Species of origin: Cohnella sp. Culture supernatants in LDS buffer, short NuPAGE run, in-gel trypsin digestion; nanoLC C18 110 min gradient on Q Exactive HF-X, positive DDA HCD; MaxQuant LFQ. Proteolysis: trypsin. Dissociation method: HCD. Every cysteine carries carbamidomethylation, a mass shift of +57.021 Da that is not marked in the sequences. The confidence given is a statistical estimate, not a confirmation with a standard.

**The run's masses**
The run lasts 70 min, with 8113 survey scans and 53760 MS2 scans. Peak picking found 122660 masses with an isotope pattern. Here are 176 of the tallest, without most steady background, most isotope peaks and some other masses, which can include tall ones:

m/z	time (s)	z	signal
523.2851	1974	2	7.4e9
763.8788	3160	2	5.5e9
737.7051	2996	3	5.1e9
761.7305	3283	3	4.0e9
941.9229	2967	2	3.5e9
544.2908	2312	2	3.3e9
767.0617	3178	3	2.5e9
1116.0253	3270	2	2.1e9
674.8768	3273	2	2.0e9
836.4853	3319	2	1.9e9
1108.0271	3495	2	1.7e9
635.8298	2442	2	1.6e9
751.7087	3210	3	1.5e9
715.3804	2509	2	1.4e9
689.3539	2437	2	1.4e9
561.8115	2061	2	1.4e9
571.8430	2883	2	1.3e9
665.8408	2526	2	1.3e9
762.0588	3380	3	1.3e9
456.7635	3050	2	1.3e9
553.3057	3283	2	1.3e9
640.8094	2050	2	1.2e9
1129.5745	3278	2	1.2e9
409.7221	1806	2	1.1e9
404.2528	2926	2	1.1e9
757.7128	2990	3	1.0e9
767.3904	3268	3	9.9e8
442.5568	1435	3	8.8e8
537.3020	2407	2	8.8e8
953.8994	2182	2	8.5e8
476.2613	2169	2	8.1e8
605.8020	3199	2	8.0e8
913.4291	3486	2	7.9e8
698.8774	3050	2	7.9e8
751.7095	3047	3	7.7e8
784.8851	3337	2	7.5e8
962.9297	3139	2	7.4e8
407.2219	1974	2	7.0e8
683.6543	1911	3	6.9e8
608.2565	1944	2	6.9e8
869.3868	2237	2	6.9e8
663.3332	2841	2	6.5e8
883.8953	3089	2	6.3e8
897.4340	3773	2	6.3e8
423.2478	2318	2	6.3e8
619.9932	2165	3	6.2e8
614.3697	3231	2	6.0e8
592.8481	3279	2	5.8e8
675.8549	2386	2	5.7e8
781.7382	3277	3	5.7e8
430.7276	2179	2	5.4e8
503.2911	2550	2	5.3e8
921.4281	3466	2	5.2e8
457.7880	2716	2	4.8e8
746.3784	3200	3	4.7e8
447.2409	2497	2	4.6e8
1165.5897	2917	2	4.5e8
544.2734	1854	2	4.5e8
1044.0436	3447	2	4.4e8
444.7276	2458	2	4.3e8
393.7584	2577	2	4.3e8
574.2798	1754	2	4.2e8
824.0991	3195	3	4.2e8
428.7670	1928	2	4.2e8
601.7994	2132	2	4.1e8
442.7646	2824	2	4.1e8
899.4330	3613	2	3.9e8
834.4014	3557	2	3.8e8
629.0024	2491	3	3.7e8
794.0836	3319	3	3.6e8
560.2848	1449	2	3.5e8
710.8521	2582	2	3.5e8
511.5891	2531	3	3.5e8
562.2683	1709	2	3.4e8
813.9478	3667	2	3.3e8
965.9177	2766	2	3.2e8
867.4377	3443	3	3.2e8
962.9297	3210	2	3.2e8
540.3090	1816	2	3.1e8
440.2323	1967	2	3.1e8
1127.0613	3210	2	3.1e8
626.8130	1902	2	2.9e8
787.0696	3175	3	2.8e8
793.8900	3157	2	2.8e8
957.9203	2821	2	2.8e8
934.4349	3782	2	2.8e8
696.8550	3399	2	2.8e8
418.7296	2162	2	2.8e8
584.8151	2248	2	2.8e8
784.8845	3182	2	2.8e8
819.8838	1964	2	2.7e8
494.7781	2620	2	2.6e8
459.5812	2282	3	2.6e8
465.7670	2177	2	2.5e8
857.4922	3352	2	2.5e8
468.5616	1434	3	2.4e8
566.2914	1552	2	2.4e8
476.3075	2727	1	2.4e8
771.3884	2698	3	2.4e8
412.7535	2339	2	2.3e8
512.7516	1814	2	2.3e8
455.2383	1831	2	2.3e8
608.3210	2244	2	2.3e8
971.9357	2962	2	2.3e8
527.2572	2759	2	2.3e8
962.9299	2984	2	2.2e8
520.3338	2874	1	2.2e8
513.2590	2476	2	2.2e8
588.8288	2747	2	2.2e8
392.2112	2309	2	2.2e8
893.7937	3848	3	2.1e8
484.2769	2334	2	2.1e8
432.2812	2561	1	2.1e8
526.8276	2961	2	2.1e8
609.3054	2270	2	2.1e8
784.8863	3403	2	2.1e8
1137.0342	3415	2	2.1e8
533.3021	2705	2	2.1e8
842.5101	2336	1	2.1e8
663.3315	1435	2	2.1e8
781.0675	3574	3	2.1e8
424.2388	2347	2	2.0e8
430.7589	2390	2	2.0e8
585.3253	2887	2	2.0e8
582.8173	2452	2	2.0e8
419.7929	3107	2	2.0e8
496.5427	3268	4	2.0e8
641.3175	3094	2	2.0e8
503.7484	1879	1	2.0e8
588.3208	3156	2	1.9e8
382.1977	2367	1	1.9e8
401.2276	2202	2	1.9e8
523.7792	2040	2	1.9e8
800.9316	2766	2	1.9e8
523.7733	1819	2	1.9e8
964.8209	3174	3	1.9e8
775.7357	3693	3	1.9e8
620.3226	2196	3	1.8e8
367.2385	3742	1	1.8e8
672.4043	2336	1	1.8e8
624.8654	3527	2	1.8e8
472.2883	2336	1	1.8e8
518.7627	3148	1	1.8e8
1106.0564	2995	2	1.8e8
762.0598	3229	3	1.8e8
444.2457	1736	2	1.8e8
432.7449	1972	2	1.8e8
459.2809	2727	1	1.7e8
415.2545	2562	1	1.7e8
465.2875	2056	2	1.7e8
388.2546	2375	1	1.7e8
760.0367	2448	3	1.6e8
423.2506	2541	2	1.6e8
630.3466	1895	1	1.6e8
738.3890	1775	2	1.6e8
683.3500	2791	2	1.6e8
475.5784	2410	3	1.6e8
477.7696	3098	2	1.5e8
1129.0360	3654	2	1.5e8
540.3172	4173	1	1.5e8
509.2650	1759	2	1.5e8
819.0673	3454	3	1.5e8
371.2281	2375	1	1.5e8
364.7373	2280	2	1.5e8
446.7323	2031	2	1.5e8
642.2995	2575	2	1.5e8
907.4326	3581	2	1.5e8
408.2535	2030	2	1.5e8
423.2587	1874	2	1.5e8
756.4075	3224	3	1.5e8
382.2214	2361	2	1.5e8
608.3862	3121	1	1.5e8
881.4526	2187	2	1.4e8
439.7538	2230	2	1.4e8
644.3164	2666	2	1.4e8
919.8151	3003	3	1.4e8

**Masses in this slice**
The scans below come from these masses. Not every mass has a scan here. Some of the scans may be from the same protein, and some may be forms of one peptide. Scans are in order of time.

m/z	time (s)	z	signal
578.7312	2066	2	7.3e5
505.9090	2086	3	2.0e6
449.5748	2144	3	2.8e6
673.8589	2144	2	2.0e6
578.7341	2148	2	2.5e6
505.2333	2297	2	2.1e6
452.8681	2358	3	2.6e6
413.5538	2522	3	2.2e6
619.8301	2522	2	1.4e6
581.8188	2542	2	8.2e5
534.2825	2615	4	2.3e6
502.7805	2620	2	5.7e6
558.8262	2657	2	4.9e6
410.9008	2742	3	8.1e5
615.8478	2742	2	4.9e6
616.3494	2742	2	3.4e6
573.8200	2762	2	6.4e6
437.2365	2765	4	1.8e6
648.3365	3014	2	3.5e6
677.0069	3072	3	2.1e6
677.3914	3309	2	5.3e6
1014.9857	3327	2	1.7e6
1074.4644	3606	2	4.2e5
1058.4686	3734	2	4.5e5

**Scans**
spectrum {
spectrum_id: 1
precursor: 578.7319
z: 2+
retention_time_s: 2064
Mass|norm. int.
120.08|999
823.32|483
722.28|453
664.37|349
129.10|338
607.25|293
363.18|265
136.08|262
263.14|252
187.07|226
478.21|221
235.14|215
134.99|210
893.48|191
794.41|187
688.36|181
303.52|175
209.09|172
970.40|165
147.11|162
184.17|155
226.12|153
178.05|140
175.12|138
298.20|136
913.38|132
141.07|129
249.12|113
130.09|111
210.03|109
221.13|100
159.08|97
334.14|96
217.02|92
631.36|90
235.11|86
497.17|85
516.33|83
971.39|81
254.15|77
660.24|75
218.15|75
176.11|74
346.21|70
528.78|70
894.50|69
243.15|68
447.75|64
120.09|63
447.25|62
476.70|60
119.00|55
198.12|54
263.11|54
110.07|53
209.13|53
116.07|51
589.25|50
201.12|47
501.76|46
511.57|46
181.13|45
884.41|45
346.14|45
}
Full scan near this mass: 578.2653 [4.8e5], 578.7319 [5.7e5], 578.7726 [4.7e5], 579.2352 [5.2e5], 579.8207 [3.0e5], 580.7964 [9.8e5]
What each peak is:
imm F	120.08
a_2	159.08
y_1	175.12
b_2	187.07
b_3	334.14
y_3	363.18
y_8-H2O^2+	476.70
y_4	478.21
y_5	607.25
y_6	722.28
y_7	823.32
Candidate: ADFTDEDGMR
ID confidence: high
Competing matches: none

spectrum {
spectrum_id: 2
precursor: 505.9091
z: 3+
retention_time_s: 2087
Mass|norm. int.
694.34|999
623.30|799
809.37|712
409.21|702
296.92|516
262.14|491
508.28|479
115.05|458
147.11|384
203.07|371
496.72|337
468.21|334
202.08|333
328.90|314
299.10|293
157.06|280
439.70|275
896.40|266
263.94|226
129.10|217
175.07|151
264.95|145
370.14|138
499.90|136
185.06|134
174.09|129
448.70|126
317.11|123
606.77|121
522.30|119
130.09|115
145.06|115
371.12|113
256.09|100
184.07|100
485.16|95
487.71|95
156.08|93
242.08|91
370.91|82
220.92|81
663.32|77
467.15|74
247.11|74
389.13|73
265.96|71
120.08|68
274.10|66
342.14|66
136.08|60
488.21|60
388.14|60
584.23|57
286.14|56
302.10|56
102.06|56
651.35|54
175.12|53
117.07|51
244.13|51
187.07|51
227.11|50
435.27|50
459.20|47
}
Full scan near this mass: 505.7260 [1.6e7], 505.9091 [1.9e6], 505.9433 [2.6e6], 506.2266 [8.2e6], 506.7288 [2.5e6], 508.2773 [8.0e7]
What each peak is:
imm E	102.06
imm F	120.08
imm Y	136.08
y_1	175.12
y_3	435.27
y_8-NH3^2+	496.72
precursor-H2O^3+	499.90
y_4	522.30
y_5	651.35
Candidate: QYSKDQDESFIR
ID confidence: fairly high
Competing matches: none

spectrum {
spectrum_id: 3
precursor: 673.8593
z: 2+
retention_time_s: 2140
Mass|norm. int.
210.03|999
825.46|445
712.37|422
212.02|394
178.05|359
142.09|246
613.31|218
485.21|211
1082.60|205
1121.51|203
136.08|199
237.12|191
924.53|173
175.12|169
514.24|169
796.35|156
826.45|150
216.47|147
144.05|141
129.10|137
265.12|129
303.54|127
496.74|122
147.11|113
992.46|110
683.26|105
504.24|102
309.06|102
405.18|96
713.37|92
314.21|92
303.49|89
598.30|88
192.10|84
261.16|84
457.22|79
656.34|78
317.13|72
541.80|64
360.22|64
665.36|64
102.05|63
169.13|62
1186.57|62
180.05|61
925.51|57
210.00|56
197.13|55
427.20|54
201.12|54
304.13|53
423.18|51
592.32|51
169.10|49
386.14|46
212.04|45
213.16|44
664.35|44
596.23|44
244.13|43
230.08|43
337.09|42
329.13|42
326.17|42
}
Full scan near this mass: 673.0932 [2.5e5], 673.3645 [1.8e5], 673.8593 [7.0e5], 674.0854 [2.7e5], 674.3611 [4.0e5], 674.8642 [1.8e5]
What each peak is:
imm Y	136.08
y_1	175.12
a_2	237.12
b_2	265.12
b_3-H2O	304.13
internal-TVI	314.21
b_4-H2O	405.18
b_4	423.18
y_3	427.20
b_5-H2O	504.24
y_4	514.24
y_10^2+	541.80
y_11^2+	592.32
y_5	613.31
y_6	712.37
y_7	825.46
y_8	924.53
y_10	1082.60
Candidate: YTGTVIVVSHDR
ID confidence: high
Competing matches: none

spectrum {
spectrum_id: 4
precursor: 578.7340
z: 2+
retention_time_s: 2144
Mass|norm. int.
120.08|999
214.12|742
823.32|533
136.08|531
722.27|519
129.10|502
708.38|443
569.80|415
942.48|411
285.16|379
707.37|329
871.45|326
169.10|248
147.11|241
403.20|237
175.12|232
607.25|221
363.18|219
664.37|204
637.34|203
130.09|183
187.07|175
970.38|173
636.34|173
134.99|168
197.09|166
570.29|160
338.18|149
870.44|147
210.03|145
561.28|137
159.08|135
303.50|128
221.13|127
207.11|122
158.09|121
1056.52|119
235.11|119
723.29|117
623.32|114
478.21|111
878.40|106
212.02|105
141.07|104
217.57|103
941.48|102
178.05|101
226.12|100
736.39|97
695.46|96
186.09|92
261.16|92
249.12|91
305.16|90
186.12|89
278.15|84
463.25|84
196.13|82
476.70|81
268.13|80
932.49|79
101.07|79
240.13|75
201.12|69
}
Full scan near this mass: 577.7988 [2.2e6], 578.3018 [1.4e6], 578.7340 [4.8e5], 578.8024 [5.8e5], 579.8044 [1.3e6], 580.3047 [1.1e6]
Same precursor as scan 1. Shared peaks include that scan's b_2, y_1, y_3, y_4, y_5, y_6 and y_7.
What each peak is:
imm F	120.08
y_1-NH3	158.09
a_2	159.08
y_1	175.12
b_2	187.07
y_3	363.18
y_8-H2O^2+	476.70
y_4	478.21
y_5	607.25
y_6	722.27
y_7	823.32
y_8	970.38
Candidate: ADFTDEDGMR
ID confidence: high
Competing matches: none

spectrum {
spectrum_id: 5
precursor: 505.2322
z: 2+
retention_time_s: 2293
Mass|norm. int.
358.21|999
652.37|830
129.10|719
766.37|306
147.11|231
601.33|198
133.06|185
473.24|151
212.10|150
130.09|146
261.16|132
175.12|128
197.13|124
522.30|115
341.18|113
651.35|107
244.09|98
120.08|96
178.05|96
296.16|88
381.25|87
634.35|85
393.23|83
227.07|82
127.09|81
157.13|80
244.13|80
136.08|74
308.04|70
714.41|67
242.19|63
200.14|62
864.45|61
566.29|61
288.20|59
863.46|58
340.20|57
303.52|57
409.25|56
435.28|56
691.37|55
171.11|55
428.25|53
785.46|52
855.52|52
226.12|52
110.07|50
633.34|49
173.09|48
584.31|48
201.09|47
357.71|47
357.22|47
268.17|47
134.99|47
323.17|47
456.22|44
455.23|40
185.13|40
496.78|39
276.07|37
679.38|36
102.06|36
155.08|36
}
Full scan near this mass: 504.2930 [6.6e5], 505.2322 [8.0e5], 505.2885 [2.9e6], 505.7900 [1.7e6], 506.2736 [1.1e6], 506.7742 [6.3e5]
Relative to scan 2, the neutral mass is about 506.26 Da lighter. Recurring here: scan 2's y_1, y_3, y_4 and y_5.
What each peak is:
imm E	102.06
imm F	120.08
y_1	175.12
b_2-NH3	227.07
b_2	244.09
y_2	288.20
y_3	435.28
y_4	522.30
y_5-H2O	633.34
y_5	651.35
y_6	766.37
Candidate: DQDESFIR
ID confidence: fairly high
Competing matches: none

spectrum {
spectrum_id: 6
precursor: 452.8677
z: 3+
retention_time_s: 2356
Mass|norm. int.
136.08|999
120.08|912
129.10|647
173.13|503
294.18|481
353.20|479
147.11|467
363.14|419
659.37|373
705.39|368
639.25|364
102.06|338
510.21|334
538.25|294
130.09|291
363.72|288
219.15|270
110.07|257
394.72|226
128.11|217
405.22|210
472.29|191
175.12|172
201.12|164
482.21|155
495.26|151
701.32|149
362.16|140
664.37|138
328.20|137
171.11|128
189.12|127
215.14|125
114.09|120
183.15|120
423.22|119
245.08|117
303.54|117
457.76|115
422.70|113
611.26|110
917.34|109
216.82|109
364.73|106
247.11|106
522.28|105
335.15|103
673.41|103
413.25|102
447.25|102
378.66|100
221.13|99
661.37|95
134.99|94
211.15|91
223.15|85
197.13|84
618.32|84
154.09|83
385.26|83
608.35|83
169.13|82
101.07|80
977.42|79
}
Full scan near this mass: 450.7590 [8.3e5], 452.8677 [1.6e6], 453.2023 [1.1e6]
What each peak is:
a_1	101.07
imm E	102.06
imm H	110.07
imm F	120.08
y_1-H2O	129.10
y_1-NH3	130.09
imm Y	136.08
y_1	147.11
internal-DE	245.08
y_2	294.18
b_3-H2O	362.16
b_3-NH3	363.14
y_3-H2O	405.22
y_3	423.22
b_4-NH3	510.21
y_4	538.25
b_5-NH3	639.25
y_5	701.32
b_7-NH3	917.34
y_7	977.42
Candidate: QNHFEYDEFK
ID confidence: high
Competing matches: none

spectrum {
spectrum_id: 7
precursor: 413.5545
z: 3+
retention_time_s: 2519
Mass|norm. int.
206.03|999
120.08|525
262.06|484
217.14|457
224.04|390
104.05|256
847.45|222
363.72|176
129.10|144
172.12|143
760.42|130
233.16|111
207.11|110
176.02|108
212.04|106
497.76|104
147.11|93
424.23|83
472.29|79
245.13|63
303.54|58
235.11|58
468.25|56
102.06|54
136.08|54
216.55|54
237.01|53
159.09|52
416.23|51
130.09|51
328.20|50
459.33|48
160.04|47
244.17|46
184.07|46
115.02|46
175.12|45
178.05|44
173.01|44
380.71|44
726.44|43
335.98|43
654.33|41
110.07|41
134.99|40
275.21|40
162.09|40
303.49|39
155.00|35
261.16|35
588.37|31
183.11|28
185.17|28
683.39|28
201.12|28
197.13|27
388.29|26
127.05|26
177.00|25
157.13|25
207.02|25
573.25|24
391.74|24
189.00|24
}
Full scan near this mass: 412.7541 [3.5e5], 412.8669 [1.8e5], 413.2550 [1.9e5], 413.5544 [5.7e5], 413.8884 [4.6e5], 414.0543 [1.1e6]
What each peak is:
imm E	102.06
imm M	104.05
imm F	120.08
y_1-H2O	129.10
y_1-NH3	130.09
y_1	147.11
a_2	217.14
b_2	245.13
y_2	275.21
y_7^2+	380.71
y_3	388.29
y_8^2+	424.23
y_4	459.33
y_9^2+	497.76
y_5	588.37
y_7	760.42
y_8	847.45
Candidate: MLFSGDEALKK
ID confidence: high
Competing matches: none

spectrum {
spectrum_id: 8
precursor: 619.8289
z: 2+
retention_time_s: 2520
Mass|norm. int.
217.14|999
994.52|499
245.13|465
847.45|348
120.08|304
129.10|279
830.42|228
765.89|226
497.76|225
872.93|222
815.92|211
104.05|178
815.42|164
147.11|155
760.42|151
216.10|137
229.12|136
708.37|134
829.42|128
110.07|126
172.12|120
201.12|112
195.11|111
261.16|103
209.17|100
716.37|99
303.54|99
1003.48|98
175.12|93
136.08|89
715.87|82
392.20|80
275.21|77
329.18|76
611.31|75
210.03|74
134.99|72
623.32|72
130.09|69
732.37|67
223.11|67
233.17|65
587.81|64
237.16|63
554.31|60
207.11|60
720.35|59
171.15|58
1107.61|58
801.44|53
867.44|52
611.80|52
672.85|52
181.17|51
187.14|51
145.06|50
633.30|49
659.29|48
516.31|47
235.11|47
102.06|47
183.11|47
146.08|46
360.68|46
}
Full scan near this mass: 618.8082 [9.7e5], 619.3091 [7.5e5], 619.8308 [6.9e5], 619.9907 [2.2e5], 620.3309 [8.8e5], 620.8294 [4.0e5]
The same neutral mass as scan 7, at another charge and at about the same time. The peaks in common include that scan's b_2, y_1, y_2, y_7, y_8 and y_9^2+.
What each peak is:
imm E	102.06
imm M	104.05
imm F	120.08
y_1-H2O	129.10
y_1-NH3	130.09
internal-SG	145.06
y_1	147.11
internal-FS-CO	207.11
a_2	217.14
internal-LF-CO	233.17
internal-FS	235.11
b_2	245.13
internal-LF	261.16
y_2	275.21
b_3	392.20
y_9^2+	497.76
y_10^2+	554.31
precursor-NH3^2+	611.31
y_7	760.42
y_8-NH3	830.42
y_8	847.45
y_9	994.52
y_10	1107.61
Candidate: MLFSGDEALKK
ID confidence: high
Competing matches: none

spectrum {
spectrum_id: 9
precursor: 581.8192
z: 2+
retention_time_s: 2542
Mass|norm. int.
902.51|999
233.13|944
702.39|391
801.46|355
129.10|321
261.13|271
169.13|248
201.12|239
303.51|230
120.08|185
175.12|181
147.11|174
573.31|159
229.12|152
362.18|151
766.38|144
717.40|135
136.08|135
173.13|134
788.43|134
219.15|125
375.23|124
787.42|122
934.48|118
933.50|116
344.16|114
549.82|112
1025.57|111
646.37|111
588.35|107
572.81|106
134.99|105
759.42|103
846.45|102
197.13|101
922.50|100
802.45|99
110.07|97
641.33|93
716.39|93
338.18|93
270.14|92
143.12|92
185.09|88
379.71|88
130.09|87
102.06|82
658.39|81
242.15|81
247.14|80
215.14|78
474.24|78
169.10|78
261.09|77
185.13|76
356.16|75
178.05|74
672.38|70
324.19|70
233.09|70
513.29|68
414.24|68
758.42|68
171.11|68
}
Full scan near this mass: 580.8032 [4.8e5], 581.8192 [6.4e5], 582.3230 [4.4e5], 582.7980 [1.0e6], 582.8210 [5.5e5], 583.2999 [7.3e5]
What each peak is:
y_1	175.12
b_2-CH4SO	197.13
a_2	233.13
b_2	261.13
b_3-H2O	344.16
b_3	362.18
y_3	375.23
precursor-CH4SO^2+	549.82
precursor-H2O^2+	572.81
y_5	588.35
y_6	702.39
y_7	801.46
y_8	902.51
Candidate: M(+15.99)ITVNNVSLR
ID confidence: high
Competing matches: none

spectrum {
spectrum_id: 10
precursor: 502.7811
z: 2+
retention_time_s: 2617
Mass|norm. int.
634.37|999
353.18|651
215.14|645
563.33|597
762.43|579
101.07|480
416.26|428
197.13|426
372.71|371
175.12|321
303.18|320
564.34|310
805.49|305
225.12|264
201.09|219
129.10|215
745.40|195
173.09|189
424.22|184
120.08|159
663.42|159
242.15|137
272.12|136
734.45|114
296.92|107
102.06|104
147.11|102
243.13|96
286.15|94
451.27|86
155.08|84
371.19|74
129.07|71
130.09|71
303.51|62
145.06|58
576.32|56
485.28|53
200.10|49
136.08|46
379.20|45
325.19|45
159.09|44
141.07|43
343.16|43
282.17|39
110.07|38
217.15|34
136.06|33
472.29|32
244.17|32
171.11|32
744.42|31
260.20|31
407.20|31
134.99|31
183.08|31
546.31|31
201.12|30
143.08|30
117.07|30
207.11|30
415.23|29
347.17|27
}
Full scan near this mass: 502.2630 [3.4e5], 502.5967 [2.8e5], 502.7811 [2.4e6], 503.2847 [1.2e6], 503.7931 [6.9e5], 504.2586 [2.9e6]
What each peak is:
imm Q	101.07
a_1	102.06
imm F	120.08
y_1	175.12
internal-QA	200.10
a_2	215.14
b_2-H2O	225.12
internal-LQ	242.15
b_2	243.13
y_4^2+	282.17
y_2-NH3	286.15
y_2	303.18
internal-QAF	347.17
b_3-H2O	353.18
b_3	371.19
y_3	416.26
b_4-H2O	424.22
y_4-NH3	546.31
y_4	563.33
y_5	634.37
y_6-NH3	745.40
y_6	762.43
Candidate: ELQAFIQR
ID confidence: high
Competing matches: none
Apparently also in the isolation window: AEAAVLLYR (2+, m/z 503.29): b_2 201.09, b_3 272.12, b_4 343.16, y_3 451.27, y_5 663.42, y_6 734.45, y_7 805.49

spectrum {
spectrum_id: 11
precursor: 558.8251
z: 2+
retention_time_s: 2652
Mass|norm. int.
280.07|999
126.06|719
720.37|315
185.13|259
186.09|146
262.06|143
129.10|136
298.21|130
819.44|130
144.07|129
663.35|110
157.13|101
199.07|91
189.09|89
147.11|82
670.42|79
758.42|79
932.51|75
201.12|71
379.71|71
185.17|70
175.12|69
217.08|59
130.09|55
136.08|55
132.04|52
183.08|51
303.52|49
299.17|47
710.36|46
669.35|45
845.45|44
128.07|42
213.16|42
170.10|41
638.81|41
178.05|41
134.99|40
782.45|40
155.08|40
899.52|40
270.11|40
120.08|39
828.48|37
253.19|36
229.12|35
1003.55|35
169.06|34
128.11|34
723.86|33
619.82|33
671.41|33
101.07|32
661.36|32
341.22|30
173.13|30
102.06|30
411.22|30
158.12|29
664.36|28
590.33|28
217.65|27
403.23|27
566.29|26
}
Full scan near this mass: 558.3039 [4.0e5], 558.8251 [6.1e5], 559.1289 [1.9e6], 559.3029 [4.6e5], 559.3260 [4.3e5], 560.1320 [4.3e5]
What each peak is:
imm Q	101.07
y_1-H2O	129.10
y_1-NH3	130.09
imm Y	136.08
y_1	147.11
a_2	157.13
b_2	185.13
y_2-NH3	201.12
b_3	298.21
internal-ALVG	341.22
y_4	403.23
y_5	566.29
y_6	663.35
y_7	720.37
y_8	819.44
y_10	1003.55
Candidate: IALVGPYGQAK
ID confidence: high
Competing matches: none

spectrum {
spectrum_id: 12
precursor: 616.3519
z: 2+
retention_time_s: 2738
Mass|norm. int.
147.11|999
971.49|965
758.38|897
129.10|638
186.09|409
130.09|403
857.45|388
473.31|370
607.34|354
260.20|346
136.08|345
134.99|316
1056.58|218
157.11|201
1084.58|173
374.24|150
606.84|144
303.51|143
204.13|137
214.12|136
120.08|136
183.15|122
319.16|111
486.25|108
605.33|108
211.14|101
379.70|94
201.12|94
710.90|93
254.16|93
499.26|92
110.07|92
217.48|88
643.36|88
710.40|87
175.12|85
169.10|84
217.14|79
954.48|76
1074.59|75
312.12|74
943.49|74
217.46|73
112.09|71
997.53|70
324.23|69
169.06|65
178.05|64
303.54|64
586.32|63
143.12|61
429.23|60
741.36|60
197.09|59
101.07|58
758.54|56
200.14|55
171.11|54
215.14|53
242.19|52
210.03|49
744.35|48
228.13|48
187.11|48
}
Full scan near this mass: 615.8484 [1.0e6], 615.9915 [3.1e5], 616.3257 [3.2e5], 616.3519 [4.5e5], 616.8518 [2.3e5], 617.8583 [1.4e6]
What each peak is:
imm R-NH3	112.09
imm F	120.08
y_1-H2O	129.10
y_1-NH3	130.09
y_1	147.11
internal-PL-CO	183.15
internal-NI-CO	200.14
internal-PL	211.14
internal-VN	214.12
internal-NI	228.13
y_2-H2O	242.19
b_2	254.16
y_2	260.20
y_3	374.24
b_6^2+	379.70
b_7^2+	429.23
y_4	473.31
b_8^2+	486.25
precursor-H2O^2+	606.84
precursor-H2O^2+ iso1	607.34
b_5	643.36
b_6-NH3	741.36
b_6	758.38
b_7	857.45
b_8	971.49
y_9-H2O	1056.58
y_9	1074.59
b_9	1084.58
Candidate: RPLFEDVNIK as its M+1 isotope
ID confidence: high
Competing matches: none

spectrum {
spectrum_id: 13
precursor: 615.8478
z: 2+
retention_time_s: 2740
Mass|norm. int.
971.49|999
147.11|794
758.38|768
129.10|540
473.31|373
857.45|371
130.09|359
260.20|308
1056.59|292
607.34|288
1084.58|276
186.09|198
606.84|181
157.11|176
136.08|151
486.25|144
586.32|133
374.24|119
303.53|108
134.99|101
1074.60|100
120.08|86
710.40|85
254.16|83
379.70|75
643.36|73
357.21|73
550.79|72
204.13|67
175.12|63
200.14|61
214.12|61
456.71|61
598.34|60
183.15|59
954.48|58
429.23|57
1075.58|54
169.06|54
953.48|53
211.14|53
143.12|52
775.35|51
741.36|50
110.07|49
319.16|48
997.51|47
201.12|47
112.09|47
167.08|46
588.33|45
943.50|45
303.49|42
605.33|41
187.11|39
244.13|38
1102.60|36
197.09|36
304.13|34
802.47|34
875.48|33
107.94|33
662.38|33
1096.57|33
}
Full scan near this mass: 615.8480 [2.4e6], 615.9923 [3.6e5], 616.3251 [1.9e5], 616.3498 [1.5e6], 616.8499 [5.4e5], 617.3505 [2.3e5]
What each peak is:
imm R-NH3	112.09
imm F	120.08
y_1-H2O	129.10
y_1-NH3	130.09
y_1	147.11
internal-PL-CO	183.15
internal-PL	211.14
internal-VN	214.12
b_2	254.16
y_2	260.20
y_3-NH3	357.21
y_3	374.24
b_6^2+	379.70
b_7^2+	429.23
y_4	473.31
b_8^2+	486.25
y_5	588.33
precursor-H2O^2+	606.84
precursor-NH3^2+	607.34
b_5	643.36
b_6-NH3	741.36
b_6	758.38
b_7	857.45
a_8	943.50
b_8-H2O	953.48
b_8-NH3	954.48
b_8	971.49
y_9-H2O	1056.59
b_9	1084.58
Candidate: RPLFEDVNIK
ID confidence: high
Competing matches: none

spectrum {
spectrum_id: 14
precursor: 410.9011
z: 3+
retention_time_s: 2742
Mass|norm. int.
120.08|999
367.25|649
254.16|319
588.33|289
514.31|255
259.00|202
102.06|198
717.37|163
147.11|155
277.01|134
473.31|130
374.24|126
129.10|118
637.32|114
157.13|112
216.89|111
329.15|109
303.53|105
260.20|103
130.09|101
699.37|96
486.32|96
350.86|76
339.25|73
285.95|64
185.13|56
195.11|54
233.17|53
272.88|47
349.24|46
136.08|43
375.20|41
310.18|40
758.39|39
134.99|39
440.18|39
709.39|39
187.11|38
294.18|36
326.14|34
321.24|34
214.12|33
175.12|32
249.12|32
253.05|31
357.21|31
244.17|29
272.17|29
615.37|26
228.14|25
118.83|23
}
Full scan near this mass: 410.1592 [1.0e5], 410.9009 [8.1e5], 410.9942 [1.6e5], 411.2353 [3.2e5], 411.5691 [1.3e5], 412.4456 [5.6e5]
The same neutral mass as scan 13, in a different charge state and at about the same time. The peaks in common include scan 13's b_2, b_6, y_1, y_2, y_3, y_4 and y_5.
What each peak is:
imm E	102.06
imm F	120.08
y_1-H2O	129.10
y_1-NH3	130.09
y_1	147.11
b_3-H2O^2+	175.12
internal-VN	214.12
internal-NI	228.14
b_2	254.16
y_2	260.20
internal-DVN	329.15
a_3	339.25
b_3-H2O	349.24
y_3-NH3	357.21
b_3	367.25
y_3	374.24
y_4	473.31
a_4	486.32
b_4	514.31
y_5	588.33
y_6-H2O	699.37
y_6	717.37
b_6	758.39
Candidate: RPLFEDVNIK
ID confidence: high
Competing matches: none

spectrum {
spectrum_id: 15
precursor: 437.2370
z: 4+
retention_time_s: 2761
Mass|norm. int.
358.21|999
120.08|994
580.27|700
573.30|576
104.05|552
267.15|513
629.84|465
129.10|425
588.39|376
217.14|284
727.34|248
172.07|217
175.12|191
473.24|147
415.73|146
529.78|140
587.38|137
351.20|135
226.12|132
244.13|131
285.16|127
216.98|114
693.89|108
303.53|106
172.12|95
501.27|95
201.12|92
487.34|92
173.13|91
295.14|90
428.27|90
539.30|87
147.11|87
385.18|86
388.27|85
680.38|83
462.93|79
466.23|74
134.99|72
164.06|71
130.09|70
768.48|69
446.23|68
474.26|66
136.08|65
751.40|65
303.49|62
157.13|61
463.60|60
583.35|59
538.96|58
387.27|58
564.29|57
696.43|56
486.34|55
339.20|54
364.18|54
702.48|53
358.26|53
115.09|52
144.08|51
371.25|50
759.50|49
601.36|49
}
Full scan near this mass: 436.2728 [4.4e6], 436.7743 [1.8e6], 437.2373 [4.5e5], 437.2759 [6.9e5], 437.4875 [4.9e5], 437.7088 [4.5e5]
What each peak is:
imm M	104.05
y_1	175.12
a_2	217.14
y_6^2+	358.21
y_7^2+	415.73
y_4	446.23
y_12^3+	462.93
y_8^2+	473.24
y_13^3+	501.27
y_9^2+	529.78
y_14^3+	538.96
y_14^3+ iso1	539.30
b_10-NH3^2+	564.29
y_10^2+	573.30
y_11^2+	629.84
y_12^2+	693.89
y_13^2+	751.40
Candidate: MLDKISLDDIRPSSR
ID confidence: high
Competing matches: none
Apparently also in the isolation window: NGLTVLVR (2+, m/z 436.27): b_2 172.07, b_3 285.16, y_3 387.27, y_4 486.34, y_5 587.38

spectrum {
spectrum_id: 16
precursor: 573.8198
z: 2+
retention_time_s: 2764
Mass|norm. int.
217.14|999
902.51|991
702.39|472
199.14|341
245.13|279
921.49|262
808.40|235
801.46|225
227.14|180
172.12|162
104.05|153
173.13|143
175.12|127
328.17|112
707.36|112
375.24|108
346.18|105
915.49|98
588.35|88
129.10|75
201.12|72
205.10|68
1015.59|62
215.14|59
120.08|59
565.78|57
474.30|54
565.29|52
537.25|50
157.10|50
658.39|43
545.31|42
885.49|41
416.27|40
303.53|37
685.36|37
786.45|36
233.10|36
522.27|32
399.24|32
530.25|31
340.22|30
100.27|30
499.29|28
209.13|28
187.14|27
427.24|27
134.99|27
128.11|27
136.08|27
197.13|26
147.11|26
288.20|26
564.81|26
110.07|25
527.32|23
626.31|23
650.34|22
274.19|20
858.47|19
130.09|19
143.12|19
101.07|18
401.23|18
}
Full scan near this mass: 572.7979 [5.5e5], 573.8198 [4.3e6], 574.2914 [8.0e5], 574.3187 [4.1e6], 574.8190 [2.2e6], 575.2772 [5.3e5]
Against scan 9, this peptide measures about 16.00 Da lighter. The peaks in common include scan 9's y_1, y_3, y_5, y_6, y_7 and y_8. Moved by the same mass: scan 9's b_2 to 245.13, b_3 to 346.18.
What each peak is:
imm M	104.05
internal-TV-CO	173.13
y_1	175.12
internal-IT-CO	187.14
internal-IT-H2O	197.13
internal-TV	201.12
internal-IT	215.14
a_2	217.14
b_2	245.13
y_2	288.20
b_3-H2O	328.17
b_3	346.18
y_3	375.24
y_7^2+	401.23
b_4-H2O	427.24
y_4	474.30
y_9-H2O^2+	499.29
precursor-H2O^2+	564.81
y_5	588.35
y_6-NH3	685.36
y_6	702.39
y_7	801.46
y_8-NH3	885.49
y_8	902.51
y_9	1015.59
Candidate: MITVNNVSLR
ID confidence: high
Competing matches: none
Apparently also in the isolation window: TMEQLEGALR (2+, m/z 574.29): b_2 233.10, y_5 545.31, y_6 658.39, y_7 786.45, y_8 915.49

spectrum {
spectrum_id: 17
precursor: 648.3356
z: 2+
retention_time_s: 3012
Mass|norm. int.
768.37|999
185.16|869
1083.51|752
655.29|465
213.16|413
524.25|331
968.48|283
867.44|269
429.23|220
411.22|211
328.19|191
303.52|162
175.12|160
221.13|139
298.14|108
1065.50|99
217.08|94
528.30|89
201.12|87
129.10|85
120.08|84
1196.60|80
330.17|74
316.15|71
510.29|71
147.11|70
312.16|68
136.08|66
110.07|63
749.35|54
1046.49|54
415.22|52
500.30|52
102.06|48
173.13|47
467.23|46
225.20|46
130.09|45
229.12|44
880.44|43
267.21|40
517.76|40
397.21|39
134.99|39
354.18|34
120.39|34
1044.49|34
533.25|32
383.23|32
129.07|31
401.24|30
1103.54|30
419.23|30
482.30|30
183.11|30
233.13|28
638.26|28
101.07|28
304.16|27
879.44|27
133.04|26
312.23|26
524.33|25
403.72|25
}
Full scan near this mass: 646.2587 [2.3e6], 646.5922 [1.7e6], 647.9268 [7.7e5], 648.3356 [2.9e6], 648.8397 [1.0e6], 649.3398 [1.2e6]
What each peak is:
imm E	102.06
imm Y	136.08
internal-TV-CO	173.13
y_1	175.12
internal-TV-H2O	183.11
a_2	185.16
internal-TV	201.12
b_2	213.16
internal-DT	217.08
internal-LD	229.12
internal-DTV-H2O	298.14
y_2	304.16
internal-LDT-H2O	312.16
internal-DTV	316.15
b_3	328.19
internal-LDT	330.17
b_4-H2O	411.22
b_4	429.23
y_3	467.23
a_5	500.30
b_5-H2O	510.29
y_4	524.25
b_5	528.30
y_9-H2O^2+	533.25
y_5-NH3	638.26
y_5	655.29
y_6	768.37
y_7	867.44
y_8	968.48
y_9-H2O	1065.50
y_9	1083.51
b_10-H2O	1103.54
y_10	1196.60
Candidate: VLDTVIMGYER
ID confidence: high
Competing matches: none

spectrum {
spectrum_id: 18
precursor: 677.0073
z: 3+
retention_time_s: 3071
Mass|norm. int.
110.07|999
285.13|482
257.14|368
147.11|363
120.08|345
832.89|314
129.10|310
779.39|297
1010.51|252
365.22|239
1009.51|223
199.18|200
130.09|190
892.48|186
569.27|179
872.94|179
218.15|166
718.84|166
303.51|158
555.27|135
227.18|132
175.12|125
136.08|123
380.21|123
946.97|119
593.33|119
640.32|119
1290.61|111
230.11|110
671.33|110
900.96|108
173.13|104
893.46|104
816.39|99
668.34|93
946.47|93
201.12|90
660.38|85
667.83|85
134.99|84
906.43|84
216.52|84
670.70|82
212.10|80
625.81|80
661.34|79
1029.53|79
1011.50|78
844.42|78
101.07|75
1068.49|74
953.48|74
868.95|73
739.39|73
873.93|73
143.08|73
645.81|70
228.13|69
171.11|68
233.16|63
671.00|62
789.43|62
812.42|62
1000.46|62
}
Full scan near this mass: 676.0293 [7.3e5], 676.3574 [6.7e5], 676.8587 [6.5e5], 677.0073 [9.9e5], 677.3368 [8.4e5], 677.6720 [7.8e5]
What each peak is:
imm Q	101.07
imm H	110.07
imm F	120.08
y_1-H2O	129.10
y_1-NH3	130.09
y_1	147.11
y_2-NH3	201.12
y_2	218.15
internal-LN	228.13
a_2	257.14
b_2	285.13
y_3	365.22
b_3-H2O	380.21
b_9^2+	569.27
y_5	593.33
b_10^2+	625.81
b_5	640.32
y_11^2+	645.81
b_11^2+	661.34
precursor-H2O^3+	671.00
precursor-NH3^3+	671.33
b_12^2+	718.84
b_6	739.39
y_7	779.39
y_14^2+	816.39
b_14^2+	832.89
y_15^2+	872.94
y_8	892.48
b_15^2+	906.43
y_16^2+	946.47
y_16^2+ iso1	946.97
b_8	1000.46
y_9	1029.53
y_11	1290.61
Candidate: HFLNQVCTHIADIDFAK
ID confidence: high
Competing matches: none

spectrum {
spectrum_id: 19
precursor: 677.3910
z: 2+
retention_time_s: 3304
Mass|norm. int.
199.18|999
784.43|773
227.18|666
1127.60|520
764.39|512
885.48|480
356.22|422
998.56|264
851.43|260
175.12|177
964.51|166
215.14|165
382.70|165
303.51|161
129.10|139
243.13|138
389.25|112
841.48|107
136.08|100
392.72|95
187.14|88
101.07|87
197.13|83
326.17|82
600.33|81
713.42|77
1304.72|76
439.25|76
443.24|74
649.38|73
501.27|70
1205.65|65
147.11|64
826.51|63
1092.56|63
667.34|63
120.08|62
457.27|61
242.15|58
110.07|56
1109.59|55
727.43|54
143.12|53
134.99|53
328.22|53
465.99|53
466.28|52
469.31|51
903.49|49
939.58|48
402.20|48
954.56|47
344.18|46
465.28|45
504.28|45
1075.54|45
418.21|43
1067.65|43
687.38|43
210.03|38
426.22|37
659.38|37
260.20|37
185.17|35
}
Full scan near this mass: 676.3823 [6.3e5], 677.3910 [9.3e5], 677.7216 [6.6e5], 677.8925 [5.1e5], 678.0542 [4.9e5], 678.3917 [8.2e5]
What each peak is:
y_1	175.12
internal-IT-CO	187.14
internal-IT-H2O	197.13
a_2	199.18
internal-IT	215.14
b_2	227.18
internal-IE	243.13
internal-EIT-H2O	326.17
a_3	328.22
internal-EIT	344.18
b_3	356.22
y_7^2+	392.72
y_8^2+	443.24
internal-IEIT	457.27
b_4	469.31
y_6	687.38
y_7	784.43
y_8	885.48
y_9	998.56
y_10-H2O	1109.59
y_10	1127.60
Candidate: IIEITPNGLIDR
ID confidence: medium
Competing matches: IIEITPNGIIDR (very low)

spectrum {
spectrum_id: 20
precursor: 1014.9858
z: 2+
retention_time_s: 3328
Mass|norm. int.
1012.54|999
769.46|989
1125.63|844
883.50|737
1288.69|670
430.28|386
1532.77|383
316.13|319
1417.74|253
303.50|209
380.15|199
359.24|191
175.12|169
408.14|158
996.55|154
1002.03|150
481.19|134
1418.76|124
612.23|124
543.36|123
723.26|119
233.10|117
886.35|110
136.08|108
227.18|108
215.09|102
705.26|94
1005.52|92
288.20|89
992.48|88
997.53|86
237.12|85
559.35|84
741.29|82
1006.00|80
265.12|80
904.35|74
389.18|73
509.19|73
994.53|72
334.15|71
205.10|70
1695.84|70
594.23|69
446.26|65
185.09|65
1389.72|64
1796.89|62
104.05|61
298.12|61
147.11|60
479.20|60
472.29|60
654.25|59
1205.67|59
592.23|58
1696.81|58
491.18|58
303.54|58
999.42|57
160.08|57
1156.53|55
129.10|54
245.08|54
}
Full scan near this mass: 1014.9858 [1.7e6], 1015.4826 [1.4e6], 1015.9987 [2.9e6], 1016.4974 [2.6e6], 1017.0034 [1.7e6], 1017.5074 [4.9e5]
What each peak is:
imm M	104.05
imm Y	136.08
y_1	175.12
a_2	205.10
b_2-H2O	215.09
b_2	233.10
internal-TY-CO	237.12
internal-DE	245.08
internal-TY	265.12
y_2	288.20
b_3-H2O	316.13
b_3	334.15
y_3	359.24
internal-TYD	380.15
internal-YDE	408.14
y_4	430.28
b_4-H2O	479.20
internal-TTYD	481.19
internal-TYDE	509.19
y_5	543.36
b_5-H2O	594.23
b_5	612.23
b_6-H2O	723.26
b_6	741.29
y_7	769.46
y_8	883.50
b_7	904.35
y_9-H2O	994.53
b_8-H2O	999.42
y_9	1012.54
y_10	1125.63
y_11	1288.69
y_12	1417.74
y_13	1532.77
y_14	1695.84
y_15	1796.89
Candidate: MTTYDEYLENPEIAALR
ID confidence: high
Competing matches: none

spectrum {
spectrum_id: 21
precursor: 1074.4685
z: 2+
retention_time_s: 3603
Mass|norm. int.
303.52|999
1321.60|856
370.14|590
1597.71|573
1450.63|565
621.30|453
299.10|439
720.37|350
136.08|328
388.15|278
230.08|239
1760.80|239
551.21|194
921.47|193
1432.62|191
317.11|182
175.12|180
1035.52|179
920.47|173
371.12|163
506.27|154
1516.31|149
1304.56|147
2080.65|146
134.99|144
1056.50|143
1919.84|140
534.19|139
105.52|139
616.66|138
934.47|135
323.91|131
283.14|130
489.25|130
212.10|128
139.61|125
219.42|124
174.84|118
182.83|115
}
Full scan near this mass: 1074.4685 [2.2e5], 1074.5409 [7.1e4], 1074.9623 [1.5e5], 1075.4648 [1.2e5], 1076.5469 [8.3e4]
What each peak is:
imm Y	136.08
y_1	175.12
b_2	230.08
b_3-H2O	299.10
b_3	317.11
b_4-H2O	370.14
b_4-NH3	371.12
b_4	388.15
y_3-NH3	489.25
y_3	506.27
b_5-NH3	534.19
b_5	551.21
y_4	621.30
y_5	720.37
y_7	920.47
y_7 iso1	921.47
y_8	1035.52
y_11-NH3	1304.56
y_11	1321.60
y_12-H2O	1432.62
y_12	1450.63
y_13	1597.71
y_14	1760.80
Candidate: DNSAYFEGNDDSLVDW(+31.99)LR
ID confidence: fairly high
Competing matches: none

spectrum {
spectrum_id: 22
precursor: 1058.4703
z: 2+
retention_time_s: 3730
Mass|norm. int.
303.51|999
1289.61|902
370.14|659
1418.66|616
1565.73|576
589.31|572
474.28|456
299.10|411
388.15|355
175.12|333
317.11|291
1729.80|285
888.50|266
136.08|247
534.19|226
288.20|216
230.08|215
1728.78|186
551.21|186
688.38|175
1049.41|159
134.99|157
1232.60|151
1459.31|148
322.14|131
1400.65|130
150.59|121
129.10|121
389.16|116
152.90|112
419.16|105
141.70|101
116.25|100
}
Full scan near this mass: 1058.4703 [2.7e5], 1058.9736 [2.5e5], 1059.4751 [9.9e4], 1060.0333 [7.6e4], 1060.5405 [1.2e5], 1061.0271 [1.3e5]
Against scan 21, the neutral mass is about 32.00 Da lighter. The peaks in common include that scan's b_2, b_3, b_4, b_5 and y_1. Shifted by that mass: that scan's y_3 to 474.28, y_4 to 589.31, y_5 to 688.38, y_11 to 1289.61, y_12 to 1418.66.
What each peak is:
imm Y	136.08
y_1	175.12
b_2	230.08
y_2	288.20
b_3-H2O	299.10
b_3	317.11
internal-SAY	322.14
b_4-H2O	370.14
b_4	388.15
y_3	474.28
b_5-NH3	534.19
b_5	551.21
y_4	589.31
y_5	688.38
y_7	888.50
y_10	1232.60
y_11	1289.61
y_12-H2O	1400.65
y_12	1418.66
y_13	1565.73
y_14	1728.78
y_14 iso1	1729.80
Candidate: DNSAYFEGNDDSLVDWLR
ID confidence: high
Competing matches: none

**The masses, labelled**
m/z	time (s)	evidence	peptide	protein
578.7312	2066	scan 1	ADFTDEDGMR	ATP-binding cassette domain-containing protein (A0ABT6TBA8)
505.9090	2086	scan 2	QYSKDQDESFIR	ATP-binding cassette domain-containing protein (A0ABT6TBA8)
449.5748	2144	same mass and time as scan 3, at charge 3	YTGTVIVVSHDR	ATP-binding cassette domain-containing protein (A0ABT6TBA8)
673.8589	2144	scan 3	YTGTVIVVSHDR	ATP-binding cassette domain-containing protein (A0ABT6TBA8)
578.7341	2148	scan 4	ADFTDEDGMR	ATP-binding cassette domain-containing protein (A0ABT6TBA8)
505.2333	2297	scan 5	DQDESFIR	ATP-binding cassette domain-containing protein (A0ABT6TBA8)
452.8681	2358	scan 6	QNHFEYDEFK	ATP-binding cassette domain-containing protein (A0ABT6TBA8)
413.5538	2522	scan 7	MLFSGDEALKK	ATP-binding cassette domain-containing protein (A0ABT6TBA8)
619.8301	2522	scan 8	MLFSGDEALKK	ATP-binding cassette domain-containing protein (A0ABT6TBA8)
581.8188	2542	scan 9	M(+15.99)ITVNNVSLR	ATP-binding cassette domain-containing protein (A0ABT6TBA8)
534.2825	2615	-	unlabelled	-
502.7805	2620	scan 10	ELQAFIQR	ATP-binding cassette domain-containing protein (A0ABT6TBA8)
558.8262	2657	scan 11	IALVGPYGQAK	ATP-binding cassette domain-containing protein (A0ABT6TBA8)
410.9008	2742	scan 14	RPLFEDVNIK	ATP-binding cassette domain-containing protein (A0ABT6TBA8)
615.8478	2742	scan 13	RPLFEDVNIK	ATP-binding cassette domain-containing protein (A0ABT6TBA8)
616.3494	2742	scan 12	RPLFEDVNIK as its M+1 isotope	ATP-binding cassette domain-containing protein (A0ABT6TBA8)
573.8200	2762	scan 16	MITVNNVSLR	ATP-binding cassette domain-containing protein (A0ABT6TBA8)
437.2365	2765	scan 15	MLDKISLDDIRPSSR	ATP-binding cassette domain-containing protein (A0ABT6TBA8)
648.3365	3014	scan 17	VLDTVIMGYER	ATP-binding cassette domain-containing protein (A0ABT6TBA8)
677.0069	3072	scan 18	HFLNQVCTHIADIDFAK	ATP-binding cassette domain-containing protein (A0ABT6TBA8)
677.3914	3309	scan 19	IIEITPNGLIDR (I or L uncertain)	ATP-binding cassette domain-containing protein (A0ABT6TBA8)
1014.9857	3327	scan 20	MTTYDEYLENPEIAALR	ATP-binding cassette domain-containing protein (A0ABT6TBA8)
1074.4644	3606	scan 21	DNSAYFEGNDDSLVDW(+31.99)LR	ATP-binding cassette domain-containing protein (A0ABT6TBA8)
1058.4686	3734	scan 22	DNSAYFEGNDDSLVDWLR	ATP-binding cassette domain-containing protein (A0ABT6TBA8)

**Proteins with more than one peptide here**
- Scans 1, 2, 3, 4, 5, 6, 7, 8, 9, 10, 11, 12, 13, 14, 15, 16, 17, 18, 19, 20, 21 and 22: 16 peptides of ATP-binding cassette domain-containing protein (KB449_04080, A0ABT6TBA8, Cohnella hashimotonis). These scans cover residues 1-10, 14-23, 71-91, 106-115, 201-229, 264-271, 288-302, 348-358, 390-419, 425-435 and 505-533 of its 539 residues.